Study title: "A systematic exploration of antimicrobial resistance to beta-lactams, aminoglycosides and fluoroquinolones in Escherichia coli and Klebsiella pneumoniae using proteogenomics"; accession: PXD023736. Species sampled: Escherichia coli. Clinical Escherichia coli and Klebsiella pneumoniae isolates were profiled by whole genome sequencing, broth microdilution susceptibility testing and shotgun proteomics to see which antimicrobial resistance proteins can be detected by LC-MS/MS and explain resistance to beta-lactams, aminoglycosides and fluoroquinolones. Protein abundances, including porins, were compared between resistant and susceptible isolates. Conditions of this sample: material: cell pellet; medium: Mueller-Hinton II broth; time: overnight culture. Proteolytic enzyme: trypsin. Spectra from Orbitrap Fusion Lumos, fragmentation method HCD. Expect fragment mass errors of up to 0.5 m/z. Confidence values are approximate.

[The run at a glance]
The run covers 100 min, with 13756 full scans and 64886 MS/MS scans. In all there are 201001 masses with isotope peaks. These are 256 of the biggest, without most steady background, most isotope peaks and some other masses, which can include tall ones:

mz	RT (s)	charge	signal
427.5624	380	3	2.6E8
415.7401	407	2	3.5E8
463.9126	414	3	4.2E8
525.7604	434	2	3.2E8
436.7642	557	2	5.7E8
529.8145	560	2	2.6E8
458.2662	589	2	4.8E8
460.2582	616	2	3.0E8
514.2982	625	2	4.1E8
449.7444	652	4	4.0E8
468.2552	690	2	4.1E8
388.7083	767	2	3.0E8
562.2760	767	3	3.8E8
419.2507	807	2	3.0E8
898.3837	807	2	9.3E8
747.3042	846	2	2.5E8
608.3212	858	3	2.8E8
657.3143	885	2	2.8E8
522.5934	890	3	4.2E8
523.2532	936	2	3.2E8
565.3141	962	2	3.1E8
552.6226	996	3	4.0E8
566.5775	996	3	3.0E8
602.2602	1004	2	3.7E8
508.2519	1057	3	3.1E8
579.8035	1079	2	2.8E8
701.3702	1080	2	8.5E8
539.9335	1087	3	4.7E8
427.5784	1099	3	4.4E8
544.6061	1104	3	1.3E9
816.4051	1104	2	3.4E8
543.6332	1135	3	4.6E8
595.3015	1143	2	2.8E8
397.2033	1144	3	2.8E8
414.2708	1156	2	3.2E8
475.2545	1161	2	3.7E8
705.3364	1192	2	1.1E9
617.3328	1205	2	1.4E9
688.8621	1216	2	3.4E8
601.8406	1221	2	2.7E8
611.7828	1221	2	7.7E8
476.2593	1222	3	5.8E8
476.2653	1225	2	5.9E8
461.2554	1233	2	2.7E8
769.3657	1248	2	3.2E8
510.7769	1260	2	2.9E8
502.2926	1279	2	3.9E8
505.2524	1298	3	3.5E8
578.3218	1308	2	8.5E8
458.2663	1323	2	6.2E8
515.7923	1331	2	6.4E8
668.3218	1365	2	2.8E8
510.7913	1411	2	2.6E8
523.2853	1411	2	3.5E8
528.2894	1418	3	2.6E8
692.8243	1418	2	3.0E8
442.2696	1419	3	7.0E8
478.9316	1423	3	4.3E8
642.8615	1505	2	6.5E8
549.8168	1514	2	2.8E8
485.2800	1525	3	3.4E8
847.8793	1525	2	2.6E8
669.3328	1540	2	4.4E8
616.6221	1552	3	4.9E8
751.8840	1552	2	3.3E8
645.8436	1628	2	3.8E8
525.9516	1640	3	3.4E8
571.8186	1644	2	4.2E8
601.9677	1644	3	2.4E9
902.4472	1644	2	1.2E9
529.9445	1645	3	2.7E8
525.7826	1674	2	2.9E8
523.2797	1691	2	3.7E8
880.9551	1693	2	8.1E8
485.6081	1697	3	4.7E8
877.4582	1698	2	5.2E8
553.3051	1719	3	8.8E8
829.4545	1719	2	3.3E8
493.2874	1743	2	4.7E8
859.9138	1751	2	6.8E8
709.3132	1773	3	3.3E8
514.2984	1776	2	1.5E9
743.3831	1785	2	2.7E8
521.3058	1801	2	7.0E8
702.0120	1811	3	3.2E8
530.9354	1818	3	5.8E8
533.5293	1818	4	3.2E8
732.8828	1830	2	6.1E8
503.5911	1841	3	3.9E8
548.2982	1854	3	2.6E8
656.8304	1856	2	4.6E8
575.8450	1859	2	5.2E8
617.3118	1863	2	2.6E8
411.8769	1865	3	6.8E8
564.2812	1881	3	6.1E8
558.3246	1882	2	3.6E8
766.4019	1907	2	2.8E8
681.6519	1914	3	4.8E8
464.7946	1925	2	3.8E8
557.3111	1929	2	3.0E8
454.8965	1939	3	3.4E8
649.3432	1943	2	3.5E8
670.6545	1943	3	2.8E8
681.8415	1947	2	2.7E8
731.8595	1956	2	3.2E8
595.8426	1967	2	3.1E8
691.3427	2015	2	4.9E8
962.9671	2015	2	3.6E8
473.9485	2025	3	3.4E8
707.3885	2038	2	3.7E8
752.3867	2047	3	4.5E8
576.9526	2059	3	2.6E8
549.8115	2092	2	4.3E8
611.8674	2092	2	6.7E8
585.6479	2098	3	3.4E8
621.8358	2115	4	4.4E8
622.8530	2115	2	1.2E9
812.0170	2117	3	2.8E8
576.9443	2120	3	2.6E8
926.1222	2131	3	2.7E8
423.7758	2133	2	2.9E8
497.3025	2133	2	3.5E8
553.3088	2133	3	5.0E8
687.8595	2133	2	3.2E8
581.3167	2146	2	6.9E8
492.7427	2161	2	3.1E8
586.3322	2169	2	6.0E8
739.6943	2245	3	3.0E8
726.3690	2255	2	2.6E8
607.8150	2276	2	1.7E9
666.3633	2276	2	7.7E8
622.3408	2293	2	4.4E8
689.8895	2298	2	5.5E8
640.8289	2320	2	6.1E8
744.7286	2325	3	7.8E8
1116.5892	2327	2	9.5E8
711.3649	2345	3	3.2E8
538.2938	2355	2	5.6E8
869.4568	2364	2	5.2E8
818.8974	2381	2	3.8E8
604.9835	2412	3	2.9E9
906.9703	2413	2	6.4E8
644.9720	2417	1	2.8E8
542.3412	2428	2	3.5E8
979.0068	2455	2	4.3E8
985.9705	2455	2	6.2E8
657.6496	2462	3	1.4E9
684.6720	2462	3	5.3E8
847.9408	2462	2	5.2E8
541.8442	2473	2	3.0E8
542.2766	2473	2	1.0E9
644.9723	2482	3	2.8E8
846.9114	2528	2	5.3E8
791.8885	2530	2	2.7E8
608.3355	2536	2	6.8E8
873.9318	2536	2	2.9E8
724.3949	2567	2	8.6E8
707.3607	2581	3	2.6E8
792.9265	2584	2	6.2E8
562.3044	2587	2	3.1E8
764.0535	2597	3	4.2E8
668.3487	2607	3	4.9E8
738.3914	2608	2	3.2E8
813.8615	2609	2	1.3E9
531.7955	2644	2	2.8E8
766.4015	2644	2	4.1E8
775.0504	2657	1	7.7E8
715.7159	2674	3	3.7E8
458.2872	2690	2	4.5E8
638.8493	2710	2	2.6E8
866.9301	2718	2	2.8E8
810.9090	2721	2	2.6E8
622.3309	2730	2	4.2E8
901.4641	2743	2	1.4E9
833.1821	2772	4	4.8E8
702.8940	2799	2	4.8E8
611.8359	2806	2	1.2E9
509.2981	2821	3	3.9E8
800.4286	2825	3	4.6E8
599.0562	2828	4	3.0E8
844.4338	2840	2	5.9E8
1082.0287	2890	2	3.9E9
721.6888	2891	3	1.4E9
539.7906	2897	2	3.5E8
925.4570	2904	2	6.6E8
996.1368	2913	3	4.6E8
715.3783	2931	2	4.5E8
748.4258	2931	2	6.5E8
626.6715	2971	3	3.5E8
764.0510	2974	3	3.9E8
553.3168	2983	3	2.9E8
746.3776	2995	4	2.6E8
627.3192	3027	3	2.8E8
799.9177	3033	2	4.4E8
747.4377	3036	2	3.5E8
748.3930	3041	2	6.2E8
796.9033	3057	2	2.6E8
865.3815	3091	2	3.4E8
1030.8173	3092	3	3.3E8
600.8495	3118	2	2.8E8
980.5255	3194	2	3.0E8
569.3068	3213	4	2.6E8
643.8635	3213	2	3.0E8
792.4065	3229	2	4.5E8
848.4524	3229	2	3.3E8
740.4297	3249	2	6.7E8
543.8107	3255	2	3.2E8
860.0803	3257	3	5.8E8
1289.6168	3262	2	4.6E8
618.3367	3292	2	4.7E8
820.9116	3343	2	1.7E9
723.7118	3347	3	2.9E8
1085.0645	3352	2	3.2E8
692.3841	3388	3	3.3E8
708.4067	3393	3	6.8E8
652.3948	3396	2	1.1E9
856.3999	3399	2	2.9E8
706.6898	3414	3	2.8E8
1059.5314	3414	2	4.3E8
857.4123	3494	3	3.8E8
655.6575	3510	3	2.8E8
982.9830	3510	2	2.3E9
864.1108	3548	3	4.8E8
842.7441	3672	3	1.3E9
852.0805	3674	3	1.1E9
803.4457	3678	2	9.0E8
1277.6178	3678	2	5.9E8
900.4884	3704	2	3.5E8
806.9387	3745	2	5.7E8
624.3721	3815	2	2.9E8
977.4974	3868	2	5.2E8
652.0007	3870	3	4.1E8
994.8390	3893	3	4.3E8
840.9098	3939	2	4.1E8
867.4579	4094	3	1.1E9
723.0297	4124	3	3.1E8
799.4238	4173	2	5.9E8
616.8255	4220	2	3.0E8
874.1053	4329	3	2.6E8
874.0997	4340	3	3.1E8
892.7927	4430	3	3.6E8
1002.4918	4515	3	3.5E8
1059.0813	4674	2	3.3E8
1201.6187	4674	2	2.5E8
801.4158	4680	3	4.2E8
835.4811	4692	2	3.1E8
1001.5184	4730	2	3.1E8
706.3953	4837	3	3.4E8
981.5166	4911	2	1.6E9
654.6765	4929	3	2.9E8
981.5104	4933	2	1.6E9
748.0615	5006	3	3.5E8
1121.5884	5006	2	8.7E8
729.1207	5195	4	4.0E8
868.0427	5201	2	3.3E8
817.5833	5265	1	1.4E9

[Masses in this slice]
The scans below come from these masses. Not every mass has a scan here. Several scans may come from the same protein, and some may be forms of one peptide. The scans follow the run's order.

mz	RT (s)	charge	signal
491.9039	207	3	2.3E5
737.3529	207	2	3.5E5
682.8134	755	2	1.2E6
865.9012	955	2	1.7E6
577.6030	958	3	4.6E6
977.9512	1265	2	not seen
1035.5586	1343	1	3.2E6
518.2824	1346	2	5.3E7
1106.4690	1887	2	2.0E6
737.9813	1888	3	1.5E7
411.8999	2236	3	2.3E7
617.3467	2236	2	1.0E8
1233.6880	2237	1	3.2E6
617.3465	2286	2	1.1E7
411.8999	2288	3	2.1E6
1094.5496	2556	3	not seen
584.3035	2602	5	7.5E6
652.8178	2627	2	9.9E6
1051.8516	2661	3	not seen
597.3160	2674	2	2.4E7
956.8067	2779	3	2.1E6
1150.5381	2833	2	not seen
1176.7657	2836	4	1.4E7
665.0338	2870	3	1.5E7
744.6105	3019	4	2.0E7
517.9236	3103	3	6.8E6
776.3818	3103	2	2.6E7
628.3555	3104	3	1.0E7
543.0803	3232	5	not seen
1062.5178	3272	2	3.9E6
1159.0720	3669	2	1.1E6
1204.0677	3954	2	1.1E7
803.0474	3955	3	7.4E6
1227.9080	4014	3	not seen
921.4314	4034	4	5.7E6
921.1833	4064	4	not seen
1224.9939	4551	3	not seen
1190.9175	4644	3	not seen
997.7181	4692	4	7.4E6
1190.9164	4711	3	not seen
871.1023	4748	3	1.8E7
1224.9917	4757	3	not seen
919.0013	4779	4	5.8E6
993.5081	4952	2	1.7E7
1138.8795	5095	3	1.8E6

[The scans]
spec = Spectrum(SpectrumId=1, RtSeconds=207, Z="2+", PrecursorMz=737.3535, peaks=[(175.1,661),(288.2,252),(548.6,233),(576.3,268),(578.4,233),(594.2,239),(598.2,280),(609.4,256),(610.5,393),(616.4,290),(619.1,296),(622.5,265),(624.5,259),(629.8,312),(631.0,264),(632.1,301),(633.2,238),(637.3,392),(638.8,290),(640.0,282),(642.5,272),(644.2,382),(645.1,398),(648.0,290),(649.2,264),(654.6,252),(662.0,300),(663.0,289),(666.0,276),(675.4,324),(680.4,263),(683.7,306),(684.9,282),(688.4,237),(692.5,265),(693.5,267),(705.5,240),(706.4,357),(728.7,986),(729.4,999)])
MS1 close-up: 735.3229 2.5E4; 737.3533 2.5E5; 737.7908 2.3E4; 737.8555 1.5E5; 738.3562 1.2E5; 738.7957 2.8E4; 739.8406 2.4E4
Peaks accounted for: 175.1 y1, 288.2 y2, 645.1 b5, 728.7 precursor-H2O++
Possible identities:
1) RAEC[+57.0215]QNQQGNLR (prob. 90%)
Source protein: Xanthine dehydrogenase molybdenum-binding subunit (xdhA, Q8X6C7)

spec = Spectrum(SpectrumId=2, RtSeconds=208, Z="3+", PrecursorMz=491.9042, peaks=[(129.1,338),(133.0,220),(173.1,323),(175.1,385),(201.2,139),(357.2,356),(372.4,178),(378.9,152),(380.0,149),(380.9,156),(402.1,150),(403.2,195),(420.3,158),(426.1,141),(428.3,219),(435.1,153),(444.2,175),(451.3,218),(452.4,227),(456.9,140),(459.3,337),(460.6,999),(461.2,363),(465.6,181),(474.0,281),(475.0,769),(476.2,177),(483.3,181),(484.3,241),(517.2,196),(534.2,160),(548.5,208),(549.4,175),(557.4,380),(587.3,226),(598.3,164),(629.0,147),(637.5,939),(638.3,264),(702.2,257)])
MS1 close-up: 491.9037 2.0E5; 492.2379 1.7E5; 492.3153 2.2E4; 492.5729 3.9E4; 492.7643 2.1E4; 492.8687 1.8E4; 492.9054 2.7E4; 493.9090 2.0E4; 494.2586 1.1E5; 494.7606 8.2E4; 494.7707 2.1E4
Peaks accounted for: 175.1 y1, 459.3 y4, 587.3 y5, 357.2 b3, 517.2 b4, 444.2 b7++, 129.1 a1
Possible identities:
1) RAEC[+57.0215]QNQQGNLR (prob. 99%)
Source protein: Xanthine dehydrogenase molybdenum-binding subunit (xdhA, Q8X6C7)

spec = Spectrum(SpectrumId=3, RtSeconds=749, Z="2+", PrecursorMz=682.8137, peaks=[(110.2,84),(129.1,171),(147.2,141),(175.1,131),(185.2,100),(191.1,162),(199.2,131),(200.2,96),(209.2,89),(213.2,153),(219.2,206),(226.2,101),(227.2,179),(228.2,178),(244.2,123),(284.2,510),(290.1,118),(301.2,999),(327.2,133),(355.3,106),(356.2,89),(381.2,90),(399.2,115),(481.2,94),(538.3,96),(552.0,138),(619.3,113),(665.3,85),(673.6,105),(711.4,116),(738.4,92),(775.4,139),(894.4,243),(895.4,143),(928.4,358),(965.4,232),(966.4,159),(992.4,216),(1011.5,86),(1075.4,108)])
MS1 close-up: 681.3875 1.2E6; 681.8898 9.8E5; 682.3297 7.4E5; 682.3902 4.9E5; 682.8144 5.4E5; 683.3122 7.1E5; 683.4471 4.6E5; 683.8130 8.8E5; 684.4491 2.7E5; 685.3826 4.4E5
Peaks accounted for: 147.2 y1, 775.4 y7, 1075.4 y10, 538.3 y10++, 219.2 b2, 290.1 b3, 129.1 y1-H2O, 191.1 a2
Possible identities:
1) M[+15.9949]AAGENPAAEM[+15.9949]IK (prob. 90%)
Source protein: UPF0716 protein FxsA (fxsA, P37147)

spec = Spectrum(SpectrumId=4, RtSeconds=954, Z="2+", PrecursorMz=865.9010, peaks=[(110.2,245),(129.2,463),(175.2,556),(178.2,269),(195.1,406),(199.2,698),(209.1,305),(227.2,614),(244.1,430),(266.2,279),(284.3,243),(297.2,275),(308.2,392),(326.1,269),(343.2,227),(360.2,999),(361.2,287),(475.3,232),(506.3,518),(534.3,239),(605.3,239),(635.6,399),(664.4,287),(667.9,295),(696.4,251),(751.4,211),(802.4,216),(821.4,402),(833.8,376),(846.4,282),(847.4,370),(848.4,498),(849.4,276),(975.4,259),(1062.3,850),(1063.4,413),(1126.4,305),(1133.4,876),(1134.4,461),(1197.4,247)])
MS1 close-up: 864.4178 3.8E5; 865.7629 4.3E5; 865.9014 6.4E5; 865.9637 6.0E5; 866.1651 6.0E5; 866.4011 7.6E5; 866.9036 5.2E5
Peaks accounted for: 175.2 y1, 360.2 y4, 475.3 y5, 1126.4 y10, 1197.4 y11, 667.9 y12++, 696.4 y13++, 227.2 b2, 534.3 b5, 821.4 b8, 343.2 y4-NH3, 209.1 b2-H2O, 199.2 a2, 664.4 a7, 605.3 y6-NH3 or b6, 110.2 Imm-H, 361.2 y4 isotope
Possible identities:
1) LLLGHASEC[+57.0215]QM[+15.9949]DGAGR (prob. 99%)
Source protein: Transcriptional regulator MraZ (mraZ, P65435)

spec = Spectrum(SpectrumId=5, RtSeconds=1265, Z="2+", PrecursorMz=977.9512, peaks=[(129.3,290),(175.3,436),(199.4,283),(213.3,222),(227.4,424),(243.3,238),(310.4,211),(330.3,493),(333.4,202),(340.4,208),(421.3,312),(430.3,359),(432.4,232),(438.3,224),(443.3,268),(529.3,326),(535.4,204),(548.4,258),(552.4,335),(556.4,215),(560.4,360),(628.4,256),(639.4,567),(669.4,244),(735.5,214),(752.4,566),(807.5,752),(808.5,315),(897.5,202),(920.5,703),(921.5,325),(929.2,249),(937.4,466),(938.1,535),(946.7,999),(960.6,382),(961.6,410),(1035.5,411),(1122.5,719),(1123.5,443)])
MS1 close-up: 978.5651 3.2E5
Peaks accounted for: 175.3 y1, 560.4 y5, 807.5 y7, 1122.5 y10, 920.5 y8 or b8, 1035.5 y9 or b9, 808.5 y7 isotope, 1123.5 y10 isotope
Possible identities:
1) QAM[+15.9949]EDNKSDIGW[+3.9949]GSQIR (prob. 40%)
Source protein: Peptide chain release factor 2 (prfB, P66024), if the peptide is right

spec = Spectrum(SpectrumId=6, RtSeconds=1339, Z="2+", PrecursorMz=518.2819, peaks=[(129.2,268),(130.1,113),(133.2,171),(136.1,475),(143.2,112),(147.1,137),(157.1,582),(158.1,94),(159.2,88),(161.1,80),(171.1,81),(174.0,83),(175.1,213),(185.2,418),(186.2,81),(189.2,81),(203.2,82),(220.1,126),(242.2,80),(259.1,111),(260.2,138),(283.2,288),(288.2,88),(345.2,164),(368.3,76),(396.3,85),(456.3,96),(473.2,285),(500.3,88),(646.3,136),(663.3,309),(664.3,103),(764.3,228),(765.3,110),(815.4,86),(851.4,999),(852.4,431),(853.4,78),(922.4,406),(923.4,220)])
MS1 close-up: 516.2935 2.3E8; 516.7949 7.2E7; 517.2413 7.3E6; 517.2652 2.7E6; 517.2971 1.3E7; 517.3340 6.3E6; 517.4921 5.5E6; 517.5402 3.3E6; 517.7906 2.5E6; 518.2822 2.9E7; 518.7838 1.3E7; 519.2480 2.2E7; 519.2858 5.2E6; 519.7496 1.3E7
Peaks accounted for: 175.1 y1, 288.2 y2, 345.2 y3, 473.2 y4, 663.3 y5, 764.3 y6, 851.4 y7, 922.4 y8, 185.2 b2, 456.3 y4-NH3, 646.3 y5-NH3, 157.1 a2 or y1-H2O, 664.3 y5 isotope, 765.3 y6 isotope, 852.4 y7 isotope, 923.4 y8 isotope
Possible identities:
1) LASTW[+3.9949]QGIR (prob. 90%)
Source protein: Transaldolase B (talB, P0A871)

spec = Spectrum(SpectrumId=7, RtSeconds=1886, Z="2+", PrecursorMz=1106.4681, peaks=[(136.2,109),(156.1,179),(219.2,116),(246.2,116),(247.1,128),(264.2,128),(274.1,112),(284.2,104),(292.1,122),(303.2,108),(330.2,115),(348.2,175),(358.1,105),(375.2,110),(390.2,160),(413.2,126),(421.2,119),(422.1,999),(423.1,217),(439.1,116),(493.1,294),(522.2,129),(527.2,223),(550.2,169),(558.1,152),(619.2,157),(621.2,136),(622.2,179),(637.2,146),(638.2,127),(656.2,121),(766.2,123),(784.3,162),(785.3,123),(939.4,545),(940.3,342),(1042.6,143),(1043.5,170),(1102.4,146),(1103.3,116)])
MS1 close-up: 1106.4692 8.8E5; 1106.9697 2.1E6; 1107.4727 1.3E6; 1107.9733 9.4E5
Peaks accounted for: 156.1 y1, 303.2 y2, 390.2 y3, 527.2 y4, 656.2 y5, 785.3 y6, 939.4 y8, 1102.4 y9, 1042.6 y18++, 292.1 b2, 439.1 b3, 274.1 b2-H2O, 421.2 b3-H2O, 422.1 b3-NH3, 493.1 b4-NH3, 621.2 b5-H2O, 622.2 b5-NH3, 264.2 a2, 136.2 Imm-Y, 423.1 b3-NH3 isotope, 940.3 y8 isotope, 1103.3 y9 isotope
Possible identities:
1) QYM[+15.9949]AEVESGVYPGEEHSFH (prob. 99%)
Source protein: 3-methyl-2-oxobutanoate hydroxymethyltransferase (panB, Q8X929)

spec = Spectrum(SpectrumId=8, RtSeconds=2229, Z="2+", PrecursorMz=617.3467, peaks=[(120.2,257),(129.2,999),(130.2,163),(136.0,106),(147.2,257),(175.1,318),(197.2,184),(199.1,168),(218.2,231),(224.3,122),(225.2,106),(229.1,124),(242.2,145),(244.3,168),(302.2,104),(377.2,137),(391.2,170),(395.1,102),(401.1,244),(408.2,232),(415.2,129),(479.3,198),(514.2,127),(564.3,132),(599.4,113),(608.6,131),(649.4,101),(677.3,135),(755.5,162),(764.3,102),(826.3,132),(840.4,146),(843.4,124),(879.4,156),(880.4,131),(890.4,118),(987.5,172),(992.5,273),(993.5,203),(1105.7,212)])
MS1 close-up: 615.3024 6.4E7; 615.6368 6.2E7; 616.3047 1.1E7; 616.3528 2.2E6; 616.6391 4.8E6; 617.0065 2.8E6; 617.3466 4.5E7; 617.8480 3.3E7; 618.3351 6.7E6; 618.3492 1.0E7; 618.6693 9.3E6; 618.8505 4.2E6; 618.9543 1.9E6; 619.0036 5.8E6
Peaks accounted for: 147.2 y1, 218.2 y2, 408.2 y3, 479.3 y4, 649.4 y6, 764.3 y7, 879.4 y8, 992.5 y9, 1105.7 y10, 242.2 b2, 755.5 b7, 129.2 y1-H2O, 391.2 y3-NH3, 224.3 b2-H2O, 608.6 precursor-H2O++, 993.5 y9 isotope
Possible identities:
1) KLIDDAVAW[+3.9949]AK (prob. 90%)
Source protein: Transaldolase B (talB, P0A871)

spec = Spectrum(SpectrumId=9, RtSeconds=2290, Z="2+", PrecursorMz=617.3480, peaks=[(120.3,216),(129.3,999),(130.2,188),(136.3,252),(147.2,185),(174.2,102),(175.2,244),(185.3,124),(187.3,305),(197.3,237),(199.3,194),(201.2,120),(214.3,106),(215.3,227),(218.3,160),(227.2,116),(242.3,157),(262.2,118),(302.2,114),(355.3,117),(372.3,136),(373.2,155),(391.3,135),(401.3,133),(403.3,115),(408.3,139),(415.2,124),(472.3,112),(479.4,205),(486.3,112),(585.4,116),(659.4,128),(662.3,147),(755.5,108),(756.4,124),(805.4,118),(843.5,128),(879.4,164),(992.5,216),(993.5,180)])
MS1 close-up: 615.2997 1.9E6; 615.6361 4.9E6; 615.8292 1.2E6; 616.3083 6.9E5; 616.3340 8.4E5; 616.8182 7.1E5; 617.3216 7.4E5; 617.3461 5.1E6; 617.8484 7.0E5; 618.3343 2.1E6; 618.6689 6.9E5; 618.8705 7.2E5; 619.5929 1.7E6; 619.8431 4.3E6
Same precursor as scan 8. The peaks in common include that scan's b2, b7, y1, y2, y3, y4, y8 and y9.
Peaks accounted for: 147.2 y1, 218.3 y2, 408.3 y3, 479.4 y4, 879.4 y8, 992.5 y9, 242.3 b2, 355.3 b3, 585.4 b5, 755.5 b7, 129.3 y1-H2O, 201.2 y2-NH3, 391.3 y3-NH3, 214.3 a2
Possible identities:
1) KLIDDAVAW[+3.9949]AK (prob. 90%)
Source protein: Transaldolase B (talB, P0A871)

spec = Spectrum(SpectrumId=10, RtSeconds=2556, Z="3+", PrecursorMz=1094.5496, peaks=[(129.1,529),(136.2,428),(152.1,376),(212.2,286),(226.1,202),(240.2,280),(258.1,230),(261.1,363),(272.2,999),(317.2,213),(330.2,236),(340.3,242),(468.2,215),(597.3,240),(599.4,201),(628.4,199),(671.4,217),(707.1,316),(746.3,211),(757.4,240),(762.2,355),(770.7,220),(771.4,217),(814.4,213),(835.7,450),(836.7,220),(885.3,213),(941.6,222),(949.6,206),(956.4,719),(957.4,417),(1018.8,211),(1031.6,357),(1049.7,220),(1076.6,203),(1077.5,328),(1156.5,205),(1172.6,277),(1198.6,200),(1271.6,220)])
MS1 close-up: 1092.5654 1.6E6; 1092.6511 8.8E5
Peaks accounted for: 261.1 y2, 746.3 y6, 956.4 y8, 1172.6 y10, 1018.8 y26+++, 129.1 y1-H2O, 1156.5 b10-H2O, 671.4 y17+++ or b17+++, 885.3 b15++ or y15++, 949.6 y16++ or b16++, 1271.6 b11 or y11, 136.2 Imm-Y, 957.4 y8 isotope
Possible identities:
1) IDPNGENDRYPLQKQEIVTDPLEQEVNK (prob. 90%)
Source protein: NADH-quinone oxidoreductase subunit B (nuoB, P0AFC9)

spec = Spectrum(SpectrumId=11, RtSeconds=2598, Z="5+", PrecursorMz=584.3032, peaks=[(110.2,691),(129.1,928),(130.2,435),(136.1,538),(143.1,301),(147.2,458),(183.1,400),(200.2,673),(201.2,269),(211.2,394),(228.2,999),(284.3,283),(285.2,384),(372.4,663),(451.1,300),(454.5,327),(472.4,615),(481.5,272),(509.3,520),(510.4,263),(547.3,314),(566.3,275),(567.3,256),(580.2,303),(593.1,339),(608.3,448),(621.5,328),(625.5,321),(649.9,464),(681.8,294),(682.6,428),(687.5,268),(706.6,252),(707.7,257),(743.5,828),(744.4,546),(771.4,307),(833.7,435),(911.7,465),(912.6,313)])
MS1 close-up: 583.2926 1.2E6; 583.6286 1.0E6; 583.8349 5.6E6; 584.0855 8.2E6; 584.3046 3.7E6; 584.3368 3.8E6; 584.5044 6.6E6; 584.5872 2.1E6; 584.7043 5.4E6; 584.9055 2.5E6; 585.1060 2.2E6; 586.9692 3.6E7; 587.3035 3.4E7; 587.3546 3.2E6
Peaks accounted for: 147.2 y1, 284.3 y2, 625.5 y12++, 681.8 y13++, 509.3 b5, 608.3 b6, 771.4 b7, 129.1 y1-H2O, 110.2 Imm-H, 136.1 Imm-Y
Possible identities:
1) HGGQEVYHIHM[+15.9949]HLLGGRPLGPM[+15.9949]LAHK (prob. 90%)
Source protein: Purine nucleoside phosphoramidase (hinT, P0ACE8)

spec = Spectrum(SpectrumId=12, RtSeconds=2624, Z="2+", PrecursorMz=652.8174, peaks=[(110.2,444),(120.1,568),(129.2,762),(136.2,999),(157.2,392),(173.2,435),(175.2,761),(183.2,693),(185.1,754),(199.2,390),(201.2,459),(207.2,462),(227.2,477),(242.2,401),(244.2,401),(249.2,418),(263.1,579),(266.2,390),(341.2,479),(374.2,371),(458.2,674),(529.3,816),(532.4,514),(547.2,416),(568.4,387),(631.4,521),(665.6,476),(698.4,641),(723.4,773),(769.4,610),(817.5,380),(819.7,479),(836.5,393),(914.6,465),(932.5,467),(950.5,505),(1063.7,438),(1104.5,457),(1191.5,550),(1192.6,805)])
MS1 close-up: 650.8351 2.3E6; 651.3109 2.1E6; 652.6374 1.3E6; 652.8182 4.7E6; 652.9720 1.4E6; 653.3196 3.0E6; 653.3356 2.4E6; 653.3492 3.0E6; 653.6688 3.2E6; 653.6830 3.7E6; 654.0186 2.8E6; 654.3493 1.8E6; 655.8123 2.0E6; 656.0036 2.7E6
Peaks accounted for: 175.2 y1, 698.4 y5, 769.4 y6, 932.5 y7, 1104.5 y9, 1191.5 y10, 201.2 b2, 183.2 b2-H2O, 173.2 a2, 136.2 Imm-Y
Possible identities:
1) ISGDYAYGW[+3.9949]LR (prob. 85%)
Source protein: Peptide chain release factor 2 (prfB, P66024)

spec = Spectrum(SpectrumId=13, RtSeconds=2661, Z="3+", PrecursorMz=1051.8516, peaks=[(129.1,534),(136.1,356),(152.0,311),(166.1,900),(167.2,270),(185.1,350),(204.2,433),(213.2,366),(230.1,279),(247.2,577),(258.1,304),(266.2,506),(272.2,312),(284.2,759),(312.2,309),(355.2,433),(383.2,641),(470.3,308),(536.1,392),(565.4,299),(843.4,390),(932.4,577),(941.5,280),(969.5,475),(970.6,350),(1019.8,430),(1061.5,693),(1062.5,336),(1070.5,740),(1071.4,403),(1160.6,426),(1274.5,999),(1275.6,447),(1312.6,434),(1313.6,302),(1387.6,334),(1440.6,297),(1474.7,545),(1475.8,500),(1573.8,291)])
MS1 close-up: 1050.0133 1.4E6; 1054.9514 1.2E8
Peaks accounted for: 204.2 y2, 969.5 y9, 941.5 b8, 1070.5 b9, 536.1 b9++, 1312.6 b11, 1440.6 b12, 129.1 y1-H2O, 258.1 a2, 970.6 y9 isotope, 1071.4 b9 isotope, 1313.6 b11 isotope
Possible identities:
1) ERLEEVNAELEQPDVW[+3.9949]NEPERAQALGK (prob. 35%)
Source protein: Peptide chain release factor 2 (prfB, P66024), if the peptide is right

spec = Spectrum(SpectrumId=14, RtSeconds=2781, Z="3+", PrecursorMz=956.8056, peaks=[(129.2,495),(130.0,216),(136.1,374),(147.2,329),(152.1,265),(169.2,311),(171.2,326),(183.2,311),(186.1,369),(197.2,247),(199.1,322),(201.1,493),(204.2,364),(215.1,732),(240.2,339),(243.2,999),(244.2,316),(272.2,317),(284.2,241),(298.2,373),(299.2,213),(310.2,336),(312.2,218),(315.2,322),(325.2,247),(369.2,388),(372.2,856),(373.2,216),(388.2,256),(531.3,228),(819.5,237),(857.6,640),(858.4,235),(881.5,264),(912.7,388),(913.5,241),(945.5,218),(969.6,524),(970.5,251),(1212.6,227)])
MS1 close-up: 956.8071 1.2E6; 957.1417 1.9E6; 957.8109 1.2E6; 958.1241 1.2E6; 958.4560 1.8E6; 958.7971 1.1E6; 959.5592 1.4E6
Peaks accounted for: 147.2 y1, 204.2 y2, 388.2 y4, 969.6 y9, 1212.6 y11, 857.6 y15++, 243.2 b2, 372.2 b3, 129.2 y1-H2O, 186.1 y2-H2O, 881.5 b8-NH3, 215.1 a2, 373.2 b3 isotope, 970.5 y9 isotope
Possible identities:
1) LEEVNAELEQPDVW[+3.9949]NEPERAQALGK (prob. 35%)
Source protein: Peptide chain release factor 2 (prfB, P66024), if the peptide is right

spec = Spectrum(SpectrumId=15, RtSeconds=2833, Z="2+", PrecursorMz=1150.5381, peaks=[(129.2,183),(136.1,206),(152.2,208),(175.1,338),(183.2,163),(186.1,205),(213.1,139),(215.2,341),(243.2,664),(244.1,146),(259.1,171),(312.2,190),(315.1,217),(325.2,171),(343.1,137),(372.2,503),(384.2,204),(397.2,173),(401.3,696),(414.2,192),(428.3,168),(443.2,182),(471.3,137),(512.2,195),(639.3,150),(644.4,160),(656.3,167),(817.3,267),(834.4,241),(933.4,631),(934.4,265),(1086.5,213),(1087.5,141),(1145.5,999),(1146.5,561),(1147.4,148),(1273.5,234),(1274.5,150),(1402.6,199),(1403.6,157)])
Peaks accounted for: 175.1 y1, 401.3 y3, 644.4 y5, 834.4 y6, 933.4 y7, 1145.5 y9, 1273.5 y10, 1402.6 y11, 243.2 b2, 372.2 b3, 471.3 b4, 656.3 b6, 384.2 y3-NH3, 512.2 y4-H2O, 817.3 y6-NH3, 639.3 b6-NH3, 215.2 a2, 443.2 a4, 934.4 y7 isotope, 1146.5 y9 isotope, 1274.5 y10 isotope, 1403.6 y11 isotope
Possible identities:
1) LEEVNAELEQPDVW[+3.9949]NEPER (prob. 90%)
Source protein: Peptide chain release factor 2 (prfB, P66024)

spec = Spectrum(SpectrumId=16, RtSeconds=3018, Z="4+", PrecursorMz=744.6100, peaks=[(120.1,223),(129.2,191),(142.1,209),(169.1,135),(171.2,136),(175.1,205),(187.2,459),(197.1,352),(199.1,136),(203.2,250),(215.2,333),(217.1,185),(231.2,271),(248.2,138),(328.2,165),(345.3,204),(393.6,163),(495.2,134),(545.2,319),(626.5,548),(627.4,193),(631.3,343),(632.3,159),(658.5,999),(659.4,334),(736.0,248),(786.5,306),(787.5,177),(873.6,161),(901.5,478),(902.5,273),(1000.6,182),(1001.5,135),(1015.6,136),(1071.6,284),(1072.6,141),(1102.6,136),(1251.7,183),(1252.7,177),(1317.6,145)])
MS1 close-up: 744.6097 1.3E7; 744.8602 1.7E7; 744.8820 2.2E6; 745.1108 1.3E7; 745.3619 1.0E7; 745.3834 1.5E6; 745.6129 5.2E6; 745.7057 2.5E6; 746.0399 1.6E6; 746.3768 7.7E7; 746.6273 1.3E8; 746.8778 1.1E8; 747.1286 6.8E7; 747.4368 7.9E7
Peaks accounted for: 175.1 y1, 345.3 y3, 545.2 y5, 786.5 y7, 901.5 y8, 1000.6 y9, 1071.6 y10, 215.2 b2, 1251.7 b21++, 328.2 y3-NH3, 197.1 b2-H2O, 187.2 a2, 658.5 y12++ or y6, 120.1 Imm-F, 787.5 y7 isotope, 902.5 y8 isotope, 1001.5 y9 isotope, 1072.6 y10 isotope
Possible identities:
1) ITESEFLW[+31.9898]QHNQDPM[+15.9949]AVDKLAEGIR (prob. 30%)
Source protein: Transaldolase B (talB, P0A871), if the peptide is right

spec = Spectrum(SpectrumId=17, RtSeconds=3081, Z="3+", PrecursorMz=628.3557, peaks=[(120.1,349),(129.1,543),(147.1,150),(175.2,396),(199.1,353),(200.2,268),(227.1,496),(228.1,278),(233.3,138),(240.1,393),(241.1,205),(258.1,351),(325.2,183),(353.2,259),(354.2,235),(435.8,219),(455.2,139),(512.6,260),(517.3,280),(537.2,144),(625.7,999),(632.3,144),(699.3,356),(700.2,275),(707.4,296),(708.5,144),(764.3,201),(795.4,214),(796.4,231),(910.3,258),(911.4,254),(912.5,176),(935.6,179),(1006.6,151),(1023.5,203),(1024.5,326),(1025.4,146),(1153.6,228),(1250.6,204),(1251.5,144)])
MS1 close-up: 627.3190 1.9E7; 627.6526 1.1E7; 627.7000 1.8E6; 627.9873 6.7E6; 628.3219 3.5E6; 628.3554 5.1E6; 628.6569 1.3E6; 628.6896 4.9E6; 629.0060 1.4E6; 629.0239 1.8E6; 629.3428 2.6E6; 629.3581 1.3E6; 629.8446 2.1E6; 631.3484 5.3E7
Peaks accounted for: 175.2 y1, 537.2 y4, 764.3 y6, 129.1 b2++, 353.2 b3, 707.4 b7, 935.6 b9, 1006.6 b10, 632.3 y5-H2O, 325.2 a3, 708.5 b7 isotope
Possible identities:
1) VRPGILAVEALNLM[+15.9949]QSR (prob. 99%)
Source protein: Arabinose 5-phosphate isomerase KdsD (kdsD, Q8X9J0)

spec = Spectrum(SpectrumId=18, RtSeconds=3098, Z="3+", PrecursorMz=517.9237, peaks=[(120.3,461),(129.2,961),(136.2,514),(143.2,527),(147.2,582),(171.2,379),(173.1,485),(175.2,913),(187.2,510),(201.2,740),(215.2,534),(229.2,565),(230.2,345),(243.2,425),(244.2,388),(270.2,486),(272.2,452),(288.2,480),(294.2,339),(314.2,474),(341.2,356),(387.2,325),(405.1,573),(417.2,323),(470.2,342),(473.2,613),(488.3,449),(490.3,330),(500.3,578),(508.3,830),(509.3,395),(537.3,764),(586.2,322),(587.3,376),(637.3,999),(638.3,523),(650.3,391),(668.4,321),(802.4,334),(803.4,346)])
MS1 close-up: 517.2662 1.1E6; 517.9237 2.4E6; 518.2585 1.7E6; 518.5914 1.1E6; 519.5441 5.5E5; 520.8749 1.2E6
Peaks accounted for: 147.2 y1, 294.2 y2, 537.3 y4, 650.3 y5, 175.2 b2, 288.2 b3, 417.2 b4, 488.3 b5, 508.3 b10++, 129.2 y1-H2O
Possible identities:
1) SSLEAVVDTLDQM[+15.9949]K (prob. 99%)
Source protein: Peptide chain release factor 2 (prfB, P66024)

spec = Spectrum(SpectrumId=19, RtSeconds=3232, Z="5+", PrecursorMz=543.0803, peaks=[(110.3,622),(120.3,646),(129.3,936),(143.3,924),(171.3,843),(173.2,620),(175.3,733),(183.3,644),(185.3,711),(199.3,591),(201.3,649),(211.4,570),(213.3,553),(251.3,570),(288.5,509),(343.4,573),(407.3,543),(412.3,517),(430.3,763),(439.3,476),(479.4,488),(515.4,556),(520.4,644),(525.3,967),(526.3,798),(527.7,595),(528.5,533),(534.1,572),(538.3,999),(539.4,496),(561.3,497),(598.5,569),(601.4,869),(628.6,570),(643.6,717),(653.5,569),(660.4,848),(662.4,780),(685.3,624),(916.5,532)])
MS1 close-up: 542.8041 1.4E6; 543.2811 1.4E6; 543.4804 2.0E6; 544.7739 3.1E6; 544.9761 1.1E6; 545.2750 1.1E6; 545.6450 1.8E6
Peaks accounted for: 175.3 y1, 288.5 y2, 653.5 y5, 643.6 y17+++, 251.3 b2, 439.3 b4, 538.3 b5, 685.3 b6, 343.4 b6++
Possible identities:
1) HITSVM[+15.9949]VADGDHLLGVLHM[+15.9949]HDLLR (prob. 90%)
Source protein: Arabinose 5-phosphate isomerase KdsD (kdsD, Q8X9J0)

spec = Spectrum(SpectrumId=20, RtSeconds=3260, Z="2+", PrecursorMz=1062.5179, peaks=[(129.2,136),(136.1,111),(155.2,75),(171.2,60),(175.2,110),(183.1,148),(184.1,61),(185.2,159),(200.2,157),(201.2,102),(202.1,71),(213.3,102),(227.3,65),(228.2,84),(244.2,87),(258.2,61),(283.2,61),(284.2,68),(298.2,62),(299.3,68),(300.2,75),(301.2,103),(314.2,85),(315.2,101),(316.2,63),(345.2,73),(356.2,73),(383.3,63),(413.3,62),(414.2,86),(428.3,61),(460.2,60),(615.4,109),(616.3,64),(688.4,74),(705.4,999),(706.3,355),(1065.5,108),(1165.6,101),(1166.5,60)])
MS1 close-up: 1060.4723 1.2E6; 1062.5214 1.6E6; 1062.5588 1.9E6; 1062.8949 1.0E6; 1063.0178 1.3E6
Peaks accounted for: 175.2 y1, 705.4 y7, 1165.6 y11, 213.3 b2, 300.2 b3, 244.2 y2-H2O, 315.2 y3-H2O, 688.4 y7-NH3, 283.2 b3-NH3, 383.3 b4-H2O, 185.2 a2, 706.3 y7 isotope, 1166.5 y11 isotope
Possible identities:
1) VISTQDTDVTPFDPGAFASR (prob. 90%)
Source protein: Xanthine dehydrogenase molybdenum-binding subunit (xdhA, Q8X6C7)

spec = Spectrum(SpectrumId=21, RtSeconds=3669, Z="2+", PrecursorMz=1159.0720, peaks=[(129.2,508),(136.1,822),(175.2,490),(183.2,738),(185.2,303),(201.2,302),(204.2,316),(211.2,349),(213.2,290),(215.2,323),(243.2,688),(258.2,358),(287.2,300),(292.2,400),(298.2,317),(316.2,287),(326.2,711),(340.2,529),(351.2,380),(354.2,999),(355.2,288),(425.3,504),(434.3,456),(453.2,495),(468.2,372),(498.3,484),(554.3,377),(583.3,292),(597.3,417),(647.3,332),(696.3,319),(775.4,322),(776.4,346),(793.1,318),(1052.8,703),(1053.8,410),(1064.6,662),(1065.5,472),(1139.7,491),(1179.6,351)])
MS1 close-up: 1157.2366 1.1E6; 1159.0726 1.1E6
Peaks accounted for: 204.2 y2, 351.2 y3, 498.3 y4, 597.3 y5, 776.4 y13++, 354.2 b3, 453.2 b4, 554.3 b5, 129.2 y1-H2O, 213.2 a2, 326.2 a3, 425.3 a4, 355.2 b3 isotope
Possible identities:
1) [-17.0265]-QEIVTDPLEQEVNKNVFM[+15.9949]GK (prob. 90%)
Source protein: NADH-quinone oxidoreductase subunit B (nuoB, P0AFC9)

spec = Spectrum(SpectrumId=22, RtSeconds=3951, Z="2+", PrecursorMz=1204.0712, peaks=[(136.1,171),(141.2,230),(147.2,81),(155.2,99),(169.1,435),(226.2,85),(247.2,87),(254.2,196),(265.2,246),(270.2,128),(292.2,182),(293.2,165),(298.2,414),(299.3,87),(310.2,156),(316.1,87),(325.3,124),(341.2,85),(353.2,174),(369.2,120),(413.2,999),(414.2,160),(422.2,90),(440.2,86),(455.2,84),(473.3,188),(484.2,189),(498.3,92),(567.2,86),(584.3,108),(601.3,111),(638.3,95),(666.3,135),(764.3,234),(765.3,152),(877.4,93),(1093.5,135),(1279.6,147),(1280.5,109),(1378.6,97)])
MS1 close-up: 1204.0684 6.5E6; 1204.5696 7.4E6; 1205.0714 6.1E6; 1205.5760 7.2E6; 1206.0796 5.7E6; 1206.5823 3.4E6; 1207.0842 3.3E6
Peaks accounted for: 147.2 y1, 310.2 y2, 473.3 y3, 601.3 y4, 764.3 y5, 877.4 y6, 1093.5 y8, 1279.6 y10, 1378.6 y11, 292.2 y2-H2O, 455.2 y3-H2O, 584.3 y4-NH3, 265.2 a2, 136.1 Imm-Y, 1280.5 y10 isotope
Possible identities:
1) EYAPAEDPGVVSVSEIYQYYK (prob. 99%)
Source protein: Transaldolase B (talB, P0A871)

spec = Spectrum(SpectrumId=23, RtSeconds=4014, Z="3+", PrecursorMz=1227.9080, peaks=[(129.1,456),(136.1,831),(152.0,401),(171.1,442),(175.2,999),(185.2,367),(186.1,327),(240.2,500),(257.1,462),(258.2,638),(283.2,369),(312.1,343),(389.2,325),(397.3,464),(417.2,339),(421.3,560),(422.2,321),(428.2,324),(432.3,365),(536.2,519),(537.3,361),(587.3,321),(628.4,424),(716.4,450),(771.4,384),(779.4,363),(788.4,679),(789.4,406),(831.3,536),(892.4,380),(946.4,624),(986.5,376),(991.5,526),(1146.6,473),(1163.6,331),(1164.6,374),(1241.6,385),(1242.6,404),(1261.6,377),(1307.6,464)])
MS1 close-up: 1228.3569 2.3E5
Peaks accounted for: 175.2 y1, 421.3 y3, 536.2 y4, 779.4 y6, 892.4 y7, 991.5 y8, 1307.6 y11, 171.1 b2, 258.2 b3, 428.2 b5, 240.2 b3-H2O, 771.4 b8-H2O, 136.1 Imm-Y
Possible identities:
1) IGSLGM[+15.9949]DVYENERDLFFEDKSNDVIQDDVFR (prob. 90%)
Source protein: D-lactate dehydrogenase (ldhA, P52643)

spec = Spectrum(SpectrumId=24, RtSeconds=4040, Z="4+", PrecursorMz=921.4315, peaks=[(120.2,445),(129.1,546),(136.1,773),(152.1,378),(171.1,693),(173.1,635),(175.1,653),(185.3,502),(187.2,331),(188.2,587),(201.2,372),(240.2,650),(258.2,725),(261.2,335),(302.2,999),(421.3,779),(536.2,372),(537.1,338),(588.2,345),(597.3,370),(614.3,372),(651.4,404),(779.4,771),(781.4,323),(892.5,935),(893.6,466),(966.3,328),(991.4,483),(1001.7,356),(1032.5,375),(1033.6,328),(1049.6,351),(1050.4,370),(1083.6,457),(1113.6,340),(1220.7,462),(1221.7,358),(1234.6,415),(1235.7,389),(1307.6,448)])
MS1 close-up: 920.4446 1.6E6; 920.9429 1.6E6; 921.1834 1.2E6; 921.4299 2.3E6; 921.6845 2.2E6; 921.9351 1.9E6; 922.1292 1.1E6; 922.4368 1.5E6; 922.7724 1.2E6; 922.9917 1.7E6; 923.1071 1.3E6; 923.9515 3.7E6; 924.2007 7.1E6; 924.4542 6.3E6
Peaks accounted for: 175.1 y1, 421.3 y3, 536.2 y4, 651.4 y5, 779.4 y6, 892.5 y7, 991.4 y8, 1220.7 y10, 1307.6 y11, 171.1 b2, 258.2 b3, 1049.6 b27+++, 120.2 Imm-F, 136.1 Imm-Y, 893.6 y7 isotope, 1221.7 y10 isotope
Possible identities:
1) IGSLGM[+15.9949]DVYENERDLFFEDKSNDVIQDDVFR picked at isotope +1 (prob. 80%)
2) IGSLGM[+15.9949]DVYEN[+0.9840]ERDLFFEDKSNDVIQDDVFR (prob. 5%)
The 1 Da shift has two readings: isotope or deamidation.
Source protein: D-lactate dehydrogenase (ldhA, P52643)

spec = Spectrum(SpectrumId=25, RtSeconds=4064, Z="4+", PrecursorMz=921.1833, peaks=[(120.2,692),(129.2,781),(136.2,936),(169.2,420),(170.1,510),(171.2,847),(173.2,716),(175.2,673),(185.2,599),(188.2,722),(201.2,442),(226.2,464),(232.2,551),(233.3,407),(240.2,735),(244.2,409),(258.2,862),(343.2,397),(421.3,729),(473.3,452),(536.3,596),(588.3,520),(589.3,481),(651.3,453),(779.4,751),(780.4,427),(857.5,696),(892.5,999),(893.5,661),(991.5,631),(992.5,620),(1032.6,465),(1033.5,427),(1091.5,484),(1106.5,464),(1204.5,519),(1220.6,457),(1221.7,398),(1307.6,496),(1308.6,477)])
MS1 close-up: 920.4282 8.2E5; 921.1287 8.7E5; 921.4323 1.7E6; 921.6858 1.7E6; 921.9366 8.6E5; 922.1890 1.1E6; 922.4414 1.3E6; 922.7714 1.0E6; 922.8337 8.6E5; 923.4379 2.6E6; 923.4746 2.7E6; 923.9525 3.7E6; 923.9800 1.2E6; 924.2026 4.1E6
The same neutral mass as scan 23, at another charge. Shared peaks include that scan's b3, y1, y3, y4, y6, y7, y8 and y11.
Peaks accounted for: 175.2 y1, 421.3 y3, 536.3 y4, 651.3 y5, 779.4 y6, 892.5 y7, 991.5 y8, 1106.5 y9, 1220.6 y10, 1307.6 y11, 171.2 b2, 258.2 b3, 120.2 Imm-F, 136.2 Imm-Y, 780.4 y6 isotope, 893.5 y7 isotope, 1221.7 y10 isotope, 1308.6 y11 isotope
Possible identities:
1) IGSLGM[+15.9949]DVYENERDLFFEDKSNDVIQDDVFR (prob. 90%)
Source protein: D-lactate dehydrogenase (ldhA, P52643)

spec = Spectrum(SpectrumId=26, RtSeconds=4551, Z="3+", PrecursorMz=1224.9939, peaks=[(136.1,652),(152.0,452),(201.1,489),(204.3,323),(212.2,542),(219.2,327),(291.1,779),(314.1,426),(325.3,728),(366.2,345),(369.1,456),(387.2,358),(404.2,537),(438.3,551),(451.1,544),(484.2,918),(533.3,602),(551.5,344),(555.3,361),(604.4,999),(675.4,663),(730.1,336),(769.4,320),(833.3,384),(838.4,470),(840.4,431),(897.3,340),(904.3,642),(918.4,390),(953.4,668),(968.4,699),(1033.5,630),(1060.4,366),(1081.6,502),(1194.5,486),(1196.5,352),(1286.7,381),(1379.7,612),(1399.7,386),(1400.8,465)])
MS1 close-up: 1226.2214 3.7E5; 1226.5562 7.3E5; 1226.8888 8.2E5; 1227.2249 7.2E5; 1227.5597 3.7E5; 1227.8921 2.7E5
Peaks accounted for: -
Possible identities: no reliable match

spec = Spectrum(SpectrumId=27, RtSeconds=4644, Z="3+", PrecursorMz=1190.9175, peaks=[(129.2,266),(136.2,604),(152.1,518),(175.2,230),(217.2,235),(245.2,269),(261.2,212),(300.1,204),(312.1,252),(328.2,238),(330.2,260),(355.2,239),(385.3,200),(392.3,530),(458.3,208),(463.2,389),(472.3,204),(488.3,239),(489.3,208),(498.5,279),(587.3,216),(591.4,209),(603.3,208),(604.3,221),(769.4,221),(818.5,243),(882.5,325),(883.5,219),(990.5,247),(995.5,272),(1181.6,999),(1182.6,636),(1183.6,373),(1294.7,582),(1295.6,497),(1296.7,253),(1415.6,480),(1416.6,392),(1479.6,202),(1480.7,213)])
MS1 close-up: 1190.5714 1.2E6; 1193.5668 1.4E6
Peaks accounted for: 175.2 y1, 1479.6 y13, 769.4 b7, 385.3 b7++, 882.5 b8, 995.5 b9, 498.5 b9++, 1181.6 b11, 591.4 b11++, 1294.7 b12, 1480.7 b27-H2O++, 129.2 a1, 136.2 Imm-Y, 883.5 b8 isotope, 1182.6 b11 isotope, 1295.6 b12 isotope
Possible identities:
1) RGAPNC[+57.0215]LLLADLPFM[+15.9949]AYATPEQAFENAATVM[+15.9949]R (prob. 90%)
Source protein: 3-methyl-2-oxobutanoate hydroxymethyltransferase (panB, Q8X929)

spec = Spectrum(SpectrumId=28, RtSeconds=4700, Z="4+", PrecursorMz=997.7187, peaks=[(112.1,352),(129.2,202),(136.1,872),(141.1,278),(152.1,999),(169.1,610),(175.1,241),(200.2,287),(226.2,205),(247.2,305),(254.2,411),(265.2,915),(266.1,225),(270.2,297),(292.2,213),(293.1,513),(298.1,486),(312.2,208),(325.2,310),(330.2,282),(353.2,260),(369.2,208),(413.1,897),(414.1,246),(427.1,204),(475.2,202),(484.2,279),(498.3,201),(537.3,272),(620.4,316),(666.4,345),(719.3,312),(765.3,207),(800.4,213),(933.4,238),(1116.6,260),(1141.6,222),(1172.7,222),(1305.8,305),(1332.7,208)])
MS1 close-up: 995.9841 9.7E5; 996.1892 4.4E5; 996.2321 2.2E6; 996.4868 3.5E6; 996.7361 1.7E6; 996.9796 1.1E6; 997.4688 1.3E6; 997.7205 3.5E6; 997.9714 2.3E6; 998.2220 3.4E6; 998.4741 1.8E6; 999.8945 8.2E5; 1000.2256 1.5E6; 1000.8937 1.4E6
Peaks accounted for: -
Possible identities: unknown

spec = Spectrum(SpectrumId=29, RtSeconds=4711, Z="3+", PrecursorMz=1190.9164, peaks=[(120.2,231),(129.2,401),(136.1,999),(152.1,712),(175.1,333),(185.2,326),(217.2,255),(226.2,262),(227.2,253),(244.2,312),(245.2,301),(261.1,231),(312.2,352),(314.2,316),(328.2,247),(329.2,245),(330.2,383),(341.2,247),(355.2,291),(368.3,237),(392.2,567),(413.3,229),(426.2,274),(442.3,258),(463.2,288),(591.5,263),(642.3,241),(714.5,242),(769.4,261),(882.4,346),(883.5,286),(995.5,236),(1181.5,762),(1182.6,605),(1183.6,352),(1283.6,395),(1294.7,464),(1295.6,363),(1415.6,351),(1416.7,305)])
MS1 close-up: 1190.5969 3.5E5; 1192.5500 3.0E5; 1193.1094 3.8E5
Same precursor as scan 27. Shared peaks include scan 27's b7, b8, b9, b11, b11++, b12 and y1.
Peaks accounted for: 175.1 y1, 769.4 b7, 882.4 b8, 995.5 b9, 1181.5 b11, 591.5 b11++, 1294.7 b12, 129.2 a1, 120.2 Imm-F, 136.1 Imm-Y, 1182.6 b11 isotope, 1295.6 b12 isotope
Possible identities:
1) RGAPNC[+57.0215]LLLADLPFM[+15.9949]AYATPEQAFENAATVM[+15.9949]R (prob. 60%)
Source protein: 3-methyl-2-oxobutanoate hydroxymethyltransferase (panB, Q8X929), if the peptide is right

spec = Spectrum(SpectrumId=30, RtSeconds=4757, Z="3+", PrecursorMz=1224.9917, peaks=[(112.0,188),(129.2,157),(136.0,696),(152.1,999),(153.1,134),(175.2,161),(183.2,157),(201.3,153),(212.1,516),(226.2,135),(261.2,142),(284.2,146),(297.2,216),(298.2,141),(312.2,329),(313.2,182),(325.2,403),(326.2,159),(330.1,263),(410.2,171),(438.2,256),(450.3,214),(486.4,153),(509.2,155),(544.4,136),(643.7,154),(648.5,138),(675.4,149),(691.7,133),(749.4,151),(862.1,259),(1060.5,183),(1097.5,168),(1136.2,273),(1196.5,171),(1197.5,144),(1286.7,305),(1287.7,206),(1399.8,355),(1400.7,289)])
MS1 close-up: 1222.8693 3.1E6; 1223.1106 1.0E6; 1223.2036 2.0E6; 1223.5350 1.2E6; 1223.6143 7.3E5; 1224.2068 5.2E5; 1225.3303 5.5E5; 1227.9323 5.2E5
Peaks accounted for: 175.2 y1, 544.4 y5, 1097.5 y10, 1196.5 y11, 862.1 y16++, 1060.5 b10, 1286.7 b12, 1399.8 b13, 749.4 b14++, 1197.5 y11 isotope, 1287.7 b12 isotope, 1400.7 b13 isotope
Possible identities:
1) DISPQAPTHILIIPN[+0.9840]ILIPTVNDVSAEHEQALGR (prob. 30%)
2) DISPQAPTHILIIPNILIPTVNDVSAEHEQALGR picked at isotope +1 (prob. 25%)
3) DISPQAPTHILIIPNILIPTVN[+0.9840]DVSAEHEQALGR (prob. 25%)
Source protein: Purine nucleoside phosphoramidase (hinT, P0ACE8), if the peptide is right

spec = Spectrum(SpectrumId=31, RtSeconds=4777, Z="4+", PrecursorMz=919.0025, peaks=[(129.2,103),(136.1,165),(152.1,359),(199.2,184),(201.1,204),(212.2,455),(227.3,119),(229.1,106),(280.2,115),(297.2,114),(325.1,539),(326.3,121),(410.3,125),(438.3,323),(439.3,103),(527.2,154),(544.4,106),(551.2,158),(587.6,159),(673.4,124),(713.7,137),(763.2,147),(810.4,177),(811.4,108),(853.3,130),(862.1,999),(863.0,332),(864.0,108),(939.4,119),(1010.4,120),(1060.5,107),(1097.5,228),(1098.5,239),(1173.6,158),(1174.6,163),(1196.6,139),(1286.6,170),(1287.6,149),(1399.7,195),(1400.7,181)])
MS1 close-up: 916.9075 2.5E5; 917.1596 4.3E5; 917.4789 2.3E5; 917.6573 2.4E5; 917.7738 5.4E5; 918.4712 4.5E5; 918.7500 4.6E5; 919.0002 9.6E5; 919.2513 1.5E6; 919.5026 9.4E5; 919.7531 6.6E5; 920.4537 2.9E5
Peaks accounted for: 544.4 y5, 673.4 y6, 939.4 y8, 1010.4 y9, 1097.5 y10, 1196.6 y11, 862.1 y16++, 229.1 b2, 1060.5 b10, 1173.6 b11, 587.6 b11++, 1286.6 b12, 1399.7 b13, 527.2 y5-NH3, 201.1 a2, 810.4 y7 or b8, 1287.6 b12 isotope, 1400.7 b13 isotope
Possible identities:
1) DISPQAPTHILIIPNILIPTVNDVSAEHEQALGR picked at isotope +1 (prob. 70%)
2) DISPQAPTHILIIPN[+0.9840]ILIPTVNDVSAEHEQALGR (prob. 10%)
3) DISPQAPTHILIIPNILIPTVN[+0.9840]DVSAEHEQALGR (prob. 5%)
Source protein: Purine nucleoside phosphoramidase (hinT, P0ACE8)

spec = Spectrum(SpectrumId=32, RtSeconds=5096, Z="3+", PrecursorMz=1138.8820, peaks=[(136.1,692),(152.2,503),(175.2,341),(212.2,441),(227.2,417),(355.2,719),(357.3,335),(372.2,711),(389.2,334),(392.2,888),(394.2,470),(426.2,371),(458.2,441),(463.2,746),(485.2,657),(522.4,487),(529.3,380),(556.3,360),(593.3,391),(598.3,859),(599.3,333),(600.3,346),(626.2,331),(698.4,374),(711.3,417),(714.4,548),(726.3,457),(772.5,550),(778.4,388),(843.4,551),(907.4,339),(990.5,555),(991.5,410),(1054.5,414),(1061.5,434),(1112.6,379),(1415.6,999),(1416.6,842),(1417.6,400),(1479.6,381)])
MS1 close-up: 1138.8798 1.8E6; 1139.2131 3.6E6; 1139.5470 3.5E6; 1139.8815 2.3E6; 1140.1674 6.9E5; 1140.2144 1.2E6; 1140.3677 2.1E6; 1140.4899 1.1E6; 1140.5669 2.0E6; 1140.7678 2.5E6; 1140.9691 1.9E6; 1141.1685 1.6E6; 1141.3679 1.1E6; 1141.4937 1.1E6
Against scan 27, the neutral mass is about 156.11 Da lighter. Recurring here: that scan's y1 and y13. Shifted by that mass: scan 27's b8 to 726.3 (b7 here).
Peaks accounted for: 175.2 y1, 522.4 y4, 593.3 y5, 778.4 y7, 907.4 y8, 1054.5 y9, 1479.6 y13, 726.3 b7, 136.1 Imm-Y
Possible identities:
1) GAPNC[+57.0215]LLLADLPFM[+15.9949]AYATPEQAFENAATVM[+15.9949]R (prob. 90%)
Source protein: 3-methyl-2-oxobutanoate hydroxymethyltransferase (panB, Q8X929)

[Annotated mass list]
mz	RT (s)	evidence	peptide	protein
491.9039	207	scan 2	RAEC[+57.0215]QNQQGNLR	xdhA
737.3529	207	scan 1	RAEC[+57.0215]QNQQGNLR	xdhA
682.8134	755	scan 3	M[+15.9949]AAGENPAAEM[+15.9949]IK	fxsA
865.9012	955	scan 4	LLLGHASEC[+57.0215]QM[+15.9949]DGAGR	mraZ
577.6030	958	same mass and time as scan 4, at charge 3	LLLGHASEC[+57.0215]QM[+15.9949]DGAGR	mraZ
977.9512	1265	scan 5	QAM[+15.9949]EDNKSDIGW[+3.9949]GSQIR (only a guess)	prfB, if the peptide is right
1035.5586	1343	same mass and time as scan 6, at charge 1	LASTW[+3.9949]QGIR	talB
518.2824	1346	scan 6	LASTW[+3.9949]QGIR	talB
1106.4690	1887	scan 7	QYM[+15.9949]AEVESGVYPGEEHSFH	panB
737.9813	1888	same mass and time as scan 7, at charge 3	QYM[+15.9949]AEVESGVYPGEEHSFH	panB
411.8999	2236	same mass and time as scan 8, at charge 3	KLIDDAVAW[+3.9949]AK	talB
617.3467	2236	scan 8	KLIDDAVAW[+3.9949]AK	talB
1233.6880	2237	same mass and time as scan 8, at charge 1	KLIDDAVAW[+3.9949]AK	talB
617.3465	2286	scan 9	KLIDDAVAW[+3.9949]AK	talB
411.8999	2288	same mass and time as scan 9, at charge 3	KLIDDAVAW[+3.9949]AK	talB
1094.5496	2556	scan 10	IDPNGENDRYPLQKQEIVTDPLEQEVNK	nuoB
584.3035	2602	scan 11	HGGQEVYHIHM[+15.9949]HLLGGRPLGPM[+15.9949]LAHK	hinT
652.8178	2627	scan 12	ISGDYAYGW[+3.9949]LR	prfB
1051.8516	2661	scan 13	ERLEEVNAELEQPDVW[+3.9949]NEPERAQALGK (only a guess)	prfB, if the peptide is right
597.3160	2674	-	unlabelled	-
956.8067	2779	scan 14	LEEVNAELEQPDVW[+3.9949]NEPERAQALGK (only a guess)	prfB, if the peptide is right
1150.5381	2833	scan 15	LEEVNAELEQPDVW[+3.9949]NEPER	prfB
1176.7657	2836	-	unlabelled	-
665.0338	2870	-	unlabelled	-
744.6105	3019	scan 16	ITESEFLW[+31.9898]QHNQDPM[+15.9949]AVDKLAEGIR (only a guess)	talB, if the peptide is right
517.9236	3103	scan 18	SSLEAVVDTLDQM[+15.9949]K	prfB
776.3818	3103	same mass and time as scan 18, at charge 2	SSLEAVVDTLDQM[+15.9949]K	prfB
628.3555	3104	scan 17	VRPGILAVEALNLM[+15.9949]QSR	kdsD
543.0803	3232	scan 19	HITSVM[+15.9949]VADGDHLLGVLHM[+15.9949]HDLLR	kdsD
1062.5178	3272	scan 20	VISTQDTDVTPFDPGAFASR	xdhA
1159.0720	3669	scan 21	[-17.0265]-QEIVTDPLEQEVNKNVFM[+15.9949]GK	nuoB
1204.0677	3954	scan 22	EYAPAEDPGVVSVSEIYQYYK	talB
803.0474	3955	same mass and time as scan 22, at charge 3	EYAPAEDPGVVSVSEIYQYYK	talB
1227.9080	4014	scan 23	IGSLGM[+15.9949]DVYENERDLFFEDKSNDVIQDDVFR	ldhA
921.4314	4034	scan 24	IGSLGM[+15.9949]DVYENERDLFFEDKSNDVIQDDVFR picked at isotope +1 (uncertain)	ldhA
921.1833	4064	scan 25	IGSLGM[+15.9949]DVYENERDLFFEDKSNDVIQDDVFR	ldhA
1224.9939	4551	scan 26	unlabelled	-
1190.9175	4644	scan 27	RGAPNC[+57.0215]LLLADLPFM[+15.9949]AYATPEQAFENAATVM[+15.9949]R	panB
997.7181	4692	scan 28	unlabelled	-
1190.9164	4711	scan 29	RGAPNC[+57.0215]LLLADLPFM[+15.9949]AYATPEQAFENAATVM[+15.9949]R (uncertain)	panB, if the peptide is right
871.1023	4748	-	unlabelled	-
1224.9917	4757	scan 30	DISPQAPTHILIIPN[+0.9840]ILIPTVNDVSAEHEQALGR (only a guess)	hinT, if the peptide is right
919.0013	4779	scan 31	DISPQAPTHILIIPNILIPTVNDVSAEHEQALGR picked at isotope +1 (modification uncertain)	hinT
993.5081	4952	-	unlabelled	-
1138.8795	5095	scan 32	GAPNC[+57.0215]LLLADLPFM[+15.9949]AYATPEQAFENAATVM[+15.9949]R	panB

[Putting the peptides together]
- Scans 1, 2 and 20: 2 peptides of Xanthine dehydrogenase molybdenum-binding subunit (xdhA, Q8X6C7). These scans cover residues 420-431 and 499-518 of its 752 residues.
- Scans 6, 8, 9 and 22: 3 peptides of Transaldolase B (talB, P0A871). These scans cover residues 50-60, 133-141 and 194-214 of its 317 residues. Scan 16 may belong here too.
- Scans 7, 27 and 32: 3 peptides of 3-methyl-2-oxobutanoate hydroxymethyltransferase (panB, Q8X929). These scans cover residues 74-105 and 246-264 of its 264 residues. Scan 29 may belong here too.
- Scans 10 and 21: 2 peptides of NADH-quinone oxidoreductase subunit B (nuoB, P0AFC9). These scans cover residues 8-41 of its 220 residues.
- Scans 11 and 31: 2 peptides of Purine nucleoside phosphoramidase (hinT, P0ACE8). These scans cover residues 31-64 and 92-117 of its 119 residues. Scan 30 may belong here too.
- Scans 12, 15 and 18: 3 peptides of Peptide chain release factor 2 (prfB, P66024). These scans cover residues 34-52, 61-74 and 183-193 of its 365 residues. Scans 5, 13 and 14 may belong here too.
- Scans 17 and 19: 2 peptides of Arabinose 5-phosphate isomerase KdsD (kdsD, Q8X9J0). These scans cover residues 284-324 of its 328 residues.